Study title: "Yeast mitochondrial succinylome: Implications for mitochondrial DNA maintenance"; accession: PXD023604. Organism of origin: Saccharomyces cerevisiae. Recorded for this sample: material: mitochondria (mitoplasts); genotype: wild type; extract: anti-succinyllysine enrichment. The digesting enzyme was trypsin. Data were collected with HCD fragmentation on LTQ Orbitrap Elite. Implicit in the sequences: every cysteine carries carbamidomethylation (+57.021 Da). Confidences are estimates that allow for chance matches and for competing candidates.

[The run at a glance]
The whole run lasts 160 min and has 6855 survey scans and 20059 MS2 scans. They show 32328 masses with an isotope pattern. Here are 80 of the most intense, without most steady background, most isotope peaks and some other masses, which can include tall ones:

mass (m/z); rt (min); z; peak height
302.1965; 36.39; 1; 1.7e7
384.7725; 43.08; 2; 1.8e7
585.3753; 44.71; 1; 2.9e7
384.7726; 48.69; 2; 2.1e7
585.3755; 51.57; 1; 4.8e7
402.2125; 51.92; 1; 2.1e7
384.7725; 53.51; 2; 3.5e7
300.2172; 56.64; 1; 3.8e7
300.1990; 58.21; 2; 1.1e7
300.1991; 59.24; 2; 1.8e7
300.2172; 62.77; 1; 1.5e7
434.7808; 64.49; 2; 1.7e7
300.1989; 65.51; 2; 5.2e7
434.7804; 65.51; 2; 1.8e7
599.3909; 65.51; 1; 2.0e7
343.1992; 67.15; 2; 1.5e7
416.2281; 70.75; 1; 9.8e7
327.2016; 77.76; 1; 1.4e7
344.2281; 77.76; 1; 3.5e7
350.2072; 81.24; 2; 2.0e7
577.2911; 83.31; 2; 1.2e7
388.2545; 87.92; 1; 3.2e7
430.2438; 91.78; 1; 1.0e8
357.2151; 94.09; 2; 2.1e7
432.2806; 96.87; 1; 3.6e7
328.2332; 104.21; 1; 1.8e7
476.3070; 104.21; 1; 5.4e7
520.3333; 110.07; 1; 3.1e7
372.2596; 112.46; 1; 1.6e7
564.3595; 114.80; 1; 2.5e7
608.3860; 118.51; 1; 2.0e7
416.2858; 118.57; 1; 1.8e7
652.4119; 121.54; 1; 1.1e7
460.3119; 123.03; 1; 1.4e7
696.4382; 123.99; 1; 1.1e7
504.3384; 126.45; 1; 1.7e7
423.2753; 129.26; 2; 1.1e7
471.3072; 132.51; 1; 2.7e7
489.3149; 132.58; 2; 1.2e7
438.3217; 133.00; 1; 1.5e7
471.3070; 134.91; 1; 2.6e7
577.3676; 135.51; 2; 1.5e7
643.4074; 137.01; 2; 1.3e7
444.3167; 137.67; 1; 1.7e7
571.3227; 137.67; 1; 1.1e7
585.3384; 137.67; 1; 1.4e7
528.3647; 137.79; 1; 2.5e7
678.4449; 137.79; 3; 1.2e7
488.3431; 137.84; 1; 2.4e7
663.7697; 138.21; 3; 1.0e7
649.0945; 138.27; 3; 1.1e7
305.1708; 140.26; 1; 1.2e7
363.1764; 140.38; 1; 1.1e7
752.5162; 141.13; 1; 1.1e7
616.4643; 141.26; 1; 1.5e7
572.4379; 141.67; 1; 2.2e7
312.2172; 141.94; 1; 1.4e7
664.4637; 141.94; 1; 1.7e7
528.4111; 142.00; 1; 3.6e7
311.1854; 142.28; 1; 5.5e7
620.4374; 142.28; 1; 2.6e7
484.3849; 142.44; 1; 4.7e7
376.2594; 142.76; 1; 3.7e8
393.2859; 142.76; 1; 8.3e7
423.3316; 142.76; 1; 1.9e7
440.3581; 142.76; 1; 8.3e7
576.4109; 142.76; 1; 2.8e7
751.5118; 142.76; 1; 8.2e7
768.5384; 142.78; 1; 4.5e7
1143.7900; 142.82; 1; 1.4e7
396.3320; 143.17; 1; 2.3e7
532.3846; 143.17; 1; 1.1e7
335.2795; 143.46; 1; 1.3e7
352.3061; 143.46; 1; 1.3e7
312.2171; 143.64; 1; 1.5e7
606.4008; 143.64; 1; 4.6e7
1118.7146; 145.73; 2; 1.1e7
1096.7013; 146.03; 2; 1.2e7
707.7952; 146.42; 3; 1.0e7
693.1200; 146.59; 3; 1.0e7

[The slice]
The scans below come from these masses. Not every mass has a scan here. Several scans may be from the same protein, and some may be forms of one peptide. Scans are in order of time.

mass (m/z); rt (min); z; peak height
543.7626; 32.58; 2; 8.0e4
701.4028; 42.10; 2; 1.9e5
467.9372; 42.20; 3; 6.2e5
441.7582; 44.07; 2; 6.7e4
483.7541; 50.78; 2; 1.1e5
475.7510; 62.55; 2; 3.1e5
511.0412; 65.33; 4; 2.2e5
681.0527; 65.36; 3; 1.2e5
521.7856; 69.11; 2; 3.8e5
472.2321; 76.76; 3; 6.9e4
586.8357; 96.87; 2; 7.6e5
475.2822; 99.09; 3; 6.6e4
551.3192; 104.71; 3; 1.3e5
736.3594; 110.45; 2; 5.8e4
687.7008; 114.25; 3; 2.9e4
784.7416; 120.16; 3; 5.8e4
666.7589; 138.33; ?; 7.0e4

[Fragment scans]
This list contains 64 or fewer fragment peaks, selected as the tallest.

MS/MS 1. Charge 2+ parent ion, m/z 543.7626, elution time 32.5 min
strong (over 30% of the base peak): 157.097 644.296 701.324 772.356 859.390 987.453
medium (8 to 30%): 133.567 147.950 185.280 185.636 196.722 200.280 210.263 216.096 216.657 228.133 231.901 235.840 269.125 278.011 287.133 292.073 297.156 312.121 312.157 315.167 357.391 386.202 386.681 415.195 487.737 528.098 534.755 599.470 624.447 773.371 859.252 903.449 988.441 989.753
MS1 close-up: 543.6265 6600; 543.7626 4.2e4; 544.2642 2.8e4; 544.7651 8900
Fragment assignments: 157.097 (b2); 216.096 (GAS internal); 228.133 (b3); 287.133 (GASA internal); 297.156 (b4-18); 315.167 (b4); 386.202 (b5); 386.681 (y7^2); 534.755 (p-18^2); 644.296 (y5); 701.324 (y6); 772.356 (y7); 859.390 (y8); 987.453 (y10)
Candidate: VGASAGPEENR (almost certain)
Source protein: Acetyl-CoA hydrolase (ACH1, P32316)

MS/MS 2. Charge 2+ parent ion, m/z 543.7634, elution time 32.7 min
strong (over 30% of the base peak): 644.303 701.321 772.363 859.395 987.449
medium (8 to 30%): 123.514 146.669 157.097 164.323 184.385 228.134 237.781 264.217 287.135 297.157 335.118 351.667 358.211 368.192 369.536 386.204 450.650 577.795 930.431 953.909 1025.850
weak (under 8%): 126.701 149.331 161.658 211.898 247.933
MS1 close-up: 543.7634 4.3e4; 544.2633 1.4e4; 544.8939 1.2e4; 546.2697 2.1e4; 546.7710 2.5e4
Same precursor as scan 1 and at about the same time. The peaks in common include scan 1's b2, b3, b5, y5, y6, y7, y8 and y10.
Fragment assignments: 157.097 (b2); 228.134 (b3); 287.135 (GASA internal); 297.157 (b4-18); 358.211 (a5); 368.192 (b5-18); 386.204 (b5); 644.303 (y5); 701.321 (y6); 772.363 (y7); 859.395 (y8); 930.431 (y9); 987.449 (y10)
Candidate: VGASAGPEENR (almost certain)
Source protein: Acetyl-CoA hydrolase (ACH1, P32316)

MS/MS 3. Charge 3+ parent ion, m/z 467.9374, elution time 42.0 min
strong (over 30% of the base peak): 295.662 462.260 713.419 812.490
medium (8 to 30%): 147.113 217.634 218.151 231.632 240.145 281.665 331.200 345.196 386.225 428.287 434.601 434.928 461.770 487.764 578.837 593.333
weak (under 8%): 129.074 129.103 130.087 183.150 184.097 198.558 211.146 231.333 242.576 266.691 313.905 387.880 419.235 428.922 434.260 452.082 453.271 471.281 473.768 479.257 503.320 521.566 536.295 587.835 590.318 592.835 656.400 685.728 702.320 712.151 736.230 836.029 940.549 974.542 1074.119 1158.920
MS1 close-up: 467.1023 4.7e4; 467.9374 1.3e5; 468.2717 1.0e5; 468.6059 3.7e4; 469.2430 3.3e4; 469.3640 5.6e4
Fragment assignments: 129.103 (y1-18); 130.087 (y1-17); 147.113 (y1); 183.150 (PI-28 internal); 211.146 (PI internal); 218.151 (y2); 231.632 (b4^2); 295.662 (b5^2); 345.196 (b6^2); 428.287 (y4); 434.260 (a4); 462.260 (b4); 479.257 (b8-17^2); 487.764 (b8^2); 536.295 (b9^2); 587.835 (y10^2); 590.318 (b5); 592.835 (b10^2); 593.333 (b10^2+i); 656.400 (y5); 713.419 (y6); 812.490 (y7); 940.549 (y8)
Candidate: RAPHQVGK[Succinyl]PIAK (almost certain)
Source protein: Acetyl-CoA hydrolase (ACH1, P32316)

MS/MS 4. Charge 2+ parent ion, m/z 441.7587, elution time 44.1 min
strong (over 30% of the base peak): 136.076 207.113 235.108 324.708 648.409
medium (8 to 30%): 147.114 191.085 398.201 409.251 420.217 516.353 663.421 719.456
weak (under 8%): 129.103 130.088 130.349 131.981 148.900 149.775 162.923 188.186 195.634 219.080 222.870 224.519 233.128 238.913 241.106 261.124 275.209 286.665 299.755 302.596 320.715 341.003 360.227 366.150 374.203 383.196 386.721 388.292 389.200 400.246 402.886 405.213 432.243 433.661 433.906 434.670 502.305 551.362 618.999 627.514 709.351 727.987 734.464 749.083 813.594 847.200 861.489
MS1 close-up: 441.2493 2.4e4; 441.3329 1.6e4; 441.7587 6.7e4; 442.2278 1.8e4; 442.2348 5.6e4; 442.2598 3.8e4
Fragment assignments: 129.103 (y1-18); 130.088 (y1-17); 136.076 (immonium Y); 147.114 (y1); 207.113 (a2); 233.128 (PY-28 internal); 235.108 (b2); 261.124 (PY internal); 275.209 (y2); 324.708 (y5^2); 360.227 (y6^2); 388.292 (y3); 502.305 (PYLK internal); 551.362 (y4); 648.409 (y5)
Candidate: YAPYLKK (highly likely)
Source protein: Acetyl-CoA hydrolase (ACH1, P32316)

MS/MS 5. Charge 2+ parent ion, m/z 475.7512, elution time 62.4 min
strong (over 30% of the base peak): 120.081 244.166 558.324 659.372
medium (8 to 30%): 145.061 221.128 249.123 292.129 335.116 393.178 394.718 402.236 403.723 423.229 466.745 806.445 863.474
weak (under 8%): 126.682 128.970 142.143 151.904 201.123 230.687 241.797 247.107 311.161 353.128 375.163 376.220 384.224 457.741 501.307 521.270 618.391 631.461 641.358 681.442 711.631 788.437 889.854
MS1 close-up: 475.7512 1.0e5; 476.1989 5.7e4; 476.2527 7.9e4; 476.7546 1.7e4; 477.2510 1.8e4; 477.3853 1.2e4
Fragment assignments: 120.081 (immonium F); 145.061 (b2); 221.128 (FT-28 internal); 244.166 (y2); 249.123 (FT internal); 292.129 (b3); 375.163 (b4-18); 384.224 (y4-18); 393.178 (b4); 394.718 (y8-18^2); 402.236 (y4); 403.723 (y8^2); 423.229 (y9-18^2); 466.745 (p-18^2); 501.307 (y5); 558.324 (y6); 641.358 (y7-18); 659.372 (y7); 788.437 (y8-18); 806.445 (y8); 863.474 (y9)
Candidate: SGFTGVGTPK (almost certain)
Source protein: Acetyl-CoA hydrolase (ACH1, P32316)

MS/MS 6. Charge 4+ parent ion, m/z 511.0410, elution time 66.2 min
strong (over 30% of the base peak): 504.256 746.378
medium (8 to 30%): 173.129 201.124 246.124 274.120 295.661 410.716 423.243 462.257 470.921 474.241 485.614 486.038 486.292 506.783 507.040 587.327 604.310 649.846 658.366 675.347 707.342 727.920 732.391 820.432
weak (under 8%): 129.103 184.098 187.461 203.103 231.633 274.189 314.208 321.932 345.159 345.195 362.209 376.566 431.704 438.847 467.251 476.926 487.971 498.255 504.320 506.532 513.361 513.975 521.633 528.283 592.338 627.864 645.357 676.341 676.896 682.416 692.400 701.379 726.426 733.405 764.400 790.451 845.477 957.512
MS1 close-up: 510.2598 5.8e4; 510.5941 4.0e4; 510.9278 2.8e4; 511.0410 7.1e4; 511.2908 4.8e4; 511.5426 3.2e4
Compared with scan 3, the neutral mass is about 639.34 Da heavier. Shared peaks include scan 3's b4, b4^2, b5^2 and b6^2.
Fragment assignments: 231.633 (b4^2); 295.661 (b5^2); 345.195 (b6^2); 462.257 (b4); 474.241 (y4); 485.614 (b13^3); 506.532 (p-18^4); 506.783 (p-17^4); 587.327 (y5); 658.366 (y6); 676.896 (y12^2); 692.400 (b12^2); 726.426 (y13^2); 727.920 (b13^2); 790.451 (y14^2); 957.512 (y8)
Candidate: RAPHQVGKPIAK[Succinyl]AINQGR (highly likely)
Source protein: Acetyl-CoA hydrolase (ACH1, P32316)

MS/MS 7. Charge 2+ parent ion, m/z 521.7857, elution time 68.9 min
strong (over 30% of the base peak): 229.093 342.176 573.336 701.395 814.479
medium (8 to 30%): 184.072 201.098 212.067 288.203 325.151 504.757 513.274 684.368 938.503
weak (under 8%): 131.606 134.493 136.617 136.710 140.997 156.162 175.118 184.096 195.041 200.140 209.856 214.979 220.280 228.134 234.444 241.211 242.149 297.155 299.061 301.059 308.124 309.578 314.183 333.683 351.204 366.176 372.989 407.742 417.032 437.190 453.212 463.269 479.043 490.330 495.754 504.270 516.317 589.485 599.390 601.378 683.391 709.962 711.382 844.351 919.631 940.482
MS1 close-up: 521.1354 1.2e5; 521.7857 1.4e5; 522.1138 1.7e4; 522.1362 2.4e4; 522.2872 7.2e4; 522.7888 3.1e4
Fragment assignments: 175.118 (y1); 200.140 (NL-28 internal); 201.098 (a2); 212.067 (b2-17); 228.134 (NL internal); 229.093 (b2); 242.149 (LQ internal); 288.203 (y2); 314.183 (a3); 325.151 (b3-17); 342.176 (b3); 351.204 (y5^2); 407.742 (y6^2); 453.212 (b4-17); 513.274 (p-17^2); 516.317 (y3); 573.336 (y4); 684.368 (y5-17); 701.395 (y5); 814.479 (y6)
Candidate: NNLQGK[Succinyl]LR (almost certain)
Source protein: Acetyl-CoA hydrolase (ACH1, P32316)

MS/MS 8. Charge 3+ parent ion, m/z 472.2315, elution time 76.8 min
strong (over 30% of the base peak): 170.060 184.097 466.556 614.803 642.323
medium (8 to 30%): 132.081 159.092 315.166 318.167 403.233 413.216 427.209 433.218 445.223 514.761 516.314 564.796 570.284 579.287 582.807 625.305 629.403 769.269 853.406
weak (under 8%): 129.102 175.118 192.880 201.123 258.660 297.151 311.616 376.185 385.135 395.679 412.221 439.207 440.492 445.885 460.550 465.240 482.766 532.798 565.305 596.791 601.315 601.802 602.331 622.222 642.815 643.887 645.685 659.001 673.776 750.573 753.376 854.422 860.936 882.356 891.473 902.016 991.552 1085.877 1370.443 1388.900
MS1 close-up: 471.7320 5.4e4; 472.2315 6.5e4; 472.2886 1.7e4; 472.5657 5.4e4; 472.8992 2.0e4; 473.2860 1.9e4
Fragment assignments: 159.092 (immonium W); 175.118 (y1); 258.660 (y3^2); 403.233 (y2); 466.556 (p-17^3); 482.766 (y7-64^2); 514.761 (y7^2); 516.314 (y3); 570.284 (y8-18^2); 579.287 (y8^2); 582.807 (y9-64^2); 614.803 (y9^2); 629.403 (y4); 891.473 (y6)
Candidate: WAEHDM[Oxidation]IIK[Succinyl]R (almost certain)
Source protein: Acetyl-CoA hydrolase (ACH1, P32316)

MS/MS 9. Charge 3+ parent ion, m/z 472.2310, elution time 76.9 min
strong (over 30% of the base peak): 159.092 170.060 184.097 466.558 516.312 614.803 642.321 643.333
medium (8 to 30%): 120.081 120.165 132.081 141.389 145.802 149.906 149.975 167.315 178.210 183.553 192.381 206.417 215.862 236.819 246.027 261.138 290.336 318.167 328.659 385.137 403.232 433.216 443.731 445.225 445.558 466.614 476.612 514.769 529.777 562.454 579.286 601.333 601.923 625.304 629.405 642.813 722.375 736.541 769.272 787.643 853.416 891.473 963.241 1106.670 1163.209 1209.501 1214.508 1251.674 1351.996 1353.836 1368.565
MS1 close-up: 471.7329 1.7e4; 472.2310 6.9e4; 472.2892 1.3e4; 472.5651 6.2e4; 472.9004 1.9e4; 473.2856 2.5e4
The same precursor as scan 8 and at about the same time. Shared peaks include scan 8's y2, y3, y4, y6, y7^2, y8^2 and y9^2.
Fragment assignments: 159.092 (immonium W); 403.232 (y2); 466.558 (p-17^3); 514.769 (y7^2); 516.312 (y3); 579.286 (y8^2); 614.803 (y9^2); 629.405 (y4); 891.473 (y6)
Candidate: WAEHDM[Oxidation]IIK[Succinyl]R (almost certain)
Source protein: Acetyl-CoA hydrolase (ACH1, P32316)

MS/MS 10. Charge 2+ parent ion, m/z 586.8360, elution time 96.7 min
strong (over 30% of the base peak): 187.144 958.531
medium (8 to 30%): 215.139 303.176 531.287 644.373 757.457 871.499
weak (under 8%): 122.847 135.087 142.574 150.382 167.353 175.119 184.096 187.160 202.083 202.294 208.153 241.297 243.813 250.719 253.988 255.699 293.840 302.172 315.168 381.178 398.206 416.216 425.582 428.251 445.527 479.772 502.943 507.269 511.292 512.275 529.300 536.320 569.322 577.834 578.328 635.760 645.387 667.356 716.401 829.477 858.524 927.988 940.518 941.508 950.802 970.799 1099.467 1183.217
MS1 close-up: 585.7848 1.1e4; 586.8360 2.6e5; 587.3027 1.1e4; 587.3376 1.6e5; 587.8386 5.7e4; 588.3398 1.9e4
Fragment assignments: 175.119 (y1); 187.144 (a2); 202.083 (SN internal); 215.139 (b2); 302.172 (b3); 303.176 (y2); 315.168 (ISN internal); 398.206 (b4-18); 416.216 (b4); 428.251 (ISNL internal); 479.772 (y7^2); 511.292 (b5-18); 512.275 (b5-17); 529.300 (b5); 531.287 (y3); 536.320 (y8^2); 577.834 (p-18^2); 578.328 (p-17^2); 644.373 (y4); 757.457 (y5); 871.499 (y6); 940.518 (y7-18); 941.508 (y7-17); 958.531 (y7)
Candidate: TISNLLK[Succinyl]QR (almost certain)
Source protein: Acetyl-CoA hydrolase (ACH1, P32316)

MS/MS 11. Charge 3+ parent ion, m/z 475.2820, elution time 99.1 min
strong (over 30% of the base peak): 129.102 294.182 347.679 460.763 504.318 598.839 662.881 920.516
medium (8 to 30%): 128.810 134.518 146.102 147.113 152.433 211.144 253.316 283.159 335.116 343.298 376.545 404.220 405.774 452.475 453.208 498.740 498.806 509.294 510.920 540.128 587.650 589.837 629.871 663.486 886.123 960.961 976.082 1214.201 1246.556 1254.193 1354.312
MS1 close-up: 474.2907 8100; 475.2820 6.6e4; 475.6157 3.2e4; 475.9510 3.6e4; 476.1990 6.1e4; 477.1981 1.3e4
Fragment assignments: 129.102 (y1-18); 147.113 (y1); 211.144 (b2-17); 283.159 (b5^2); 294.182 (y2); 347.679 (b6^2); 404.220 (b7^2); 460.763 (b8^2); 498.806 (y8^2); 504.318 (y4); 509.294 (b9^2); 589.837 (y10-18^2); 598.839 (y10^2); 662.881 (y11^2); 920.516 (b8)
Candidate: VKEAHELIPLFK (almost certain)
Source protein: Acetyl-CoA hydrolase (ACH1, P32316)

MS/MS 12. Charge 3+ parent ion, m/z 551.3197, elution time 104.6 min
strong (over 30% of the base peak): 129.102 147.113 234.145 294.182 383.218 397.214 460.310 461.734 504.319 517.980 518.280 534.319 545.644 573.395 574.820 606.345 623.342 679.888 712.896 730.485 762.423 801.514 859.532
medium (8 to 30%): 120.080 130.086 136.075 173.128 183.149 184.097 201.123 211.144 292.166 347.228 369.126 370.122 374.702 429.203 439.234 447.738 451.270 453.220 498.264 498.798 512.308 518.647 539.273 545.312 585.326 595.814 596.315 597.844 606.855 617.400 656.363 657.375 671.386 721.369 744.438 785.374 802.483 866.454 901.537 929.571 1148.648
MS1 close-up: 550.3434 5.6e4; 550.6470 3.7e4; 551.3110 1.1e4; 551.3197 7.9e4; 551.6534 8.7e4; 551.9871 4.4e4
Compared with scan 11, this peptide measures about 228.11 Da heavier. Shared peaks include scan 11's y1, y2, y4 and y8^2. Moved by the same mass, divided by the ion's charge: that scan's b5^2 to 397.214 (b6^2 here), b6^2 to 461.734 (b7^2 here), b7^2 to 518.280 (b8^2 here), b8 to 1148.648 (b9 here), b8^2 to 574.820 (b9^2 here).
Fragment assignments: 120.080 (immonium F); 129.102 (y1-18); 130.086 (y1-17); 147.113 (y1); 211.144 (b2-17); 294.182 (y2); 397.214 (b6^2); 453.220 (b7-17^2); 461.734 (b7^2); 498.798 (y8^2); 504.319 (y4); 518.280 (b8^2); 534.319 (y9^2); 545.312 (p-18^3); 545.644 (p-17^3); 574.820 (b9^2); 585.326 (b4); 617.400 (y5); 623.342 (b10^2); 656.363 (b5); 671.386 (b11-17^2); 679.888 (b11^2); 712.896 (y11^2); 730.485 (y6); 762.423 (y12^2); 859.532 (y7); 1148.648 (b9)
Candidate: KVK[Succinyl]EAHELIPLFK (almost certain)
Source protein: Acetyl-CoA hydrolase (ACH1, P32316)

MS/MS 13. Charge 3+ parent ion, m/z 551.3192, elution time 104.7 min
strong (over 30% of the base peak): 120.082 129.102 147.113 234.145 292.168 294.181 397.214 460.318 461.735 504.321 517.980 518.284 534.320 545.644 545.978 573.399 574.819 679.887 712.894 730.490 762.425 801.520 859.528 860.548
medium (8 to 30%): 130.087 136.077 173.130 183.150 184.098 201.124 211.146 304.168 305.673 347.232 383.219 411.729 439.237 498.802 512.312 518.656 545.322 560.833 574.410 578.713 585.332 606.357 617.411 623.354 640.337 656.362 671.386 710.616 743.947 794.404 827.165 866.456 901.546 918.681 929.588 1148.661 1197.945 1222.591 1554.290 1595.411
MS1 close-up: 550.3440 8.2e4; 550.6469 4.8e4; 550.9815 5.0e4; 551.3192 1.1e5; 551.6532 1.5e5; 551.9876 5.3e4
The same precursor as scan 12 and at about the same time. The peaks in common include scan 12's y4, y5, y6, y7, y8^2, y9^2, y11^2 and y12^2.
Fragment assignments: 120.082 (immonium F); 129.102 (y1-18); 130.087 (y1-17); 147.113 (y1); 211.146 (b2-17); 294.181 (y2); 397.214 (b6^2); 461.735 (b7^2); 498.802 (y8^2); 504.321 (y4); 518.284 (b8^2); 534.320 (y9^2); 545.322 (p-18^3); 545.644 (p-17^3); 545.978 (p-17^3+i); 574.819 (b9^2); 585.332 (b4); 617.411 (y5); 623.354 (b10^2); 656.362 (b5); 671.386 (b11-17^2); 679.887 (b11^2); 712.894 (y11^2); 730.490 (y6); 762.425 (y12^2); 859.528 (y7)
Candidate: KVK[Succinyl]EAHELIPLFK (almost certain)
Source protein: Acetyl-CoA hydrolase (ACH1, P32316)

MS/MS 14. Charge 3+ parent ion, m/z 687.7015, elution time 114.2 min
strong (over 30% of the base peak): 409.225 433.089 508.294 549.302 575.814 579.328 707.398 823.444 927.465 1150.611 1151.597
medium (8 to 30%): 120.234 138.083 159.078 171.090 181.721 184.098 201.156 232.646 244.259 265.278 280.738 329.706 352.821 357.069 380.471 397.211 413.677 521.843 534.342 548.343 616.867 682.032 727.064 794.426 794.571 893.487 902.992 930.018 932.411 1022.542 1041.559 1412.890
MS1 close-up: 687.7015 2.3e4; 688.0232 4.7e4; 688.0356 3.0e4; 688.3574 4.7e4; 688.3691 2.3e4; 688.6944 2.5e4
Fragment assignments: 159.078 (b2); 397.211 (PK[Succinyl]A internal); 575.814 (y10^2); 682.032 (p-17^3); 823.444 (y14^2); 893.487 (b17^2); 1150.611 (y10)
Candidate: TGVGTPK[Succinyl]AVPEALIDHVEK (about even)
Source protein: Acetyl-CoA hydrolase (ACH1, P32316), if the peptide is right

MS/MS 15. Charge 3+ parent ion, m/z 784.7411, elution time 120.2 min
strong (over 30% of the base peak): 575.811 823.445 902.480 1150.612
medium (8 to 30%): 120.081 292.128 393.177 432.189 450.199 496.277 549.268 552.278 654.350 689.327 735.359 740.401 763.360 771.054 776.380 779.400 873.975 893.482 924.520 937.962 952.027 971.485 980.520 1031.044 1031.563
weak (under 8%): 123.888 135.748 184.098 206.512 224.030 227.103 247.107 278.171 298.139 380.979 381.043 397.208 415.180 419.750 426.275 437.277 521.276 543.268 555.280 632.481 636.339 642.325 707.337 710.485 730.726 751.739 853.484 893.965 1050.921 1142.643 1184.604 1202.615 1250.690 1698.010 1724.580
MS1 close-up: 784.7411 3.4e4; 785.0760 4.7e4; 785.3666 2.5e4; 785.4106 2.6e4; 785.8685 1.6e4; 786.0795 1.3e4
Fragment assignments: 120.081 (immonium F); 227.103 (PE internal); 292.128 (b3); 298.139 (PEA internal); 393.177 (b4); 397.208 (PK[Succinyl]A internal); 432.189 (b5-18); 450.199 (b5); 496.277 (PK[Succinyl]AV internal); 521.276 (a6); 543.268 (b11-18^2); 549.268 (b6); 552.278 (b11^2); 575.811 (y10^2); 689.327 (b8-18); 707.337 (b8); 740.401 (y6); 823.445 (y14^2); 853.484 (y7); 873.975 (y15^2); 893.482 (y16-18^2); 893.965 (y16-17^2); 902.480 (y16^2); 924.520 (y8); 952.027 (y17^2); 980.520 (y18^2); 1031.044 (y19^2); 1150.612 (y10); 1184.604 (b12-18); 1202.615 (b12)
Candidate: SGFTGVGTPK[Succinyl]AVPEALIDHVEK (highly likely)
Source protein: Acetyl-CoA hydrolase (ACH1, P32316)

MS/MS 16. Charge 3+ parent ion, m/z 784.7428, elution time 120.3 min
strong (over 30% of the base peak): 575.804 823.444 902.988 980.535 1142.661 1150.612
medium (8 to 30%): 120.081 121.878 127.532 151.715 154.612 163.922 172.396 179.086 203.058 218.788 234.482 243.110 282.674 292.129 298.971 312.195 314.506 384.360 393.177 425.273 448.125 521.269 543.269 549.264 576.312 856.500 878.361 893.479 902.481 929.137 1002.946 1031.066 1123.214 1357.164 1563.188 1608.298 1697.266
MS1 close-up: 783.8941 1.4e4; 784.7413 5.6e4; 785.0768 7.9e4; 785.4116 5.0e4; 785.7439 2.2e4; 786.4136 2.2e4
Fragment assignments: 120.081 (immonium F); 292.129 (b3); 393.177 (b4); 521.269 (a6); 543.269 (b11-18^2); 549.264 (b6); 575.804 (y10^2); 823.444 (y14^2); 893.479 (y16-18^2); 902.481 (y16^2); 902.988 (y16^2+i); 980.535 (y18^2); 1150.612 (y10)
Candidate: SGFTGVGTPK[Succinyl]AVPEALIDHVEK (about even)
Source protein: Acetyl-CoA hydrolase (ACH1, P32316), if the peptide is right

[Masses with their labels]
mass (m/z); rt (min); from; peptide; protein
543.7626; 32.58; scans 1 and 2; VGASAGPEENR; ACH1
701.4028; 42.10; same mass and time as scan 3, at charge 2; RAPHQVGK[Succinyl]PIAK; ACH1
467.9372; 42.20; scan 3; RAPHQVGK[Succinyl]PIAK; ACH1
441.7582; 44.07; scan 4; YAPYLKK; ACH1
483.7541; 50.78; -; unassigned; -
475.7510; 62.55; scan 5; SGFTGVGTPK; ACH1
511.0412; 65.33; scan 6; RAPHQVGKPIAK[Succinyl]AINQGR; ACH1
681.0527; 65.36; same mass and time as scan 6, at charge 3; RAPHQVGKPIAK[Succinyl]AINQGR; ACH1
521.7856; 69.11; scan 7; NNLQGK[Succinyl]LR; ACH1
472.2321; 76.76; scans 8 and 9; WAEHDM[Oxidation]IIK[Succinyl]R; ACH1
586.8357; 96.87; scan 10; TISNLLK[Succinyl]QR; ACH1
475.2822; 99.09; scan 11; VKEAHELIPLFK; ACH1
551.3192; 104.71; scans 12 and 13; KVK[Succinyl]EAHELIPLFK; ACH1
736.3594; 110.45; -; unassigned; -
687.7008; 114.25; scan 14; TGVGTPK[Succinyl]AVPEALIDHVEK (only a guess); ACH1, if the peptide is right
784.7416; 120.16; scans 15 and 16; SGFTGVGTPK[Succinyl]AVPEALIDHVEK; ACH1
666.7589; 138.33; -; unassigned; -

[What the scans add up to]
- Scans 1, 2, 3, 4, 5, 6, 7, 8, 9, 10, 11, 12, 13 and 15: 11 peptides of Acetyl-CoA hydrolase (ACH1, P32316). These scans cover residues 2-10, 13-31, 39-68 and 73-110 of its 526 residues. Scans 14 and 16 may belong here too.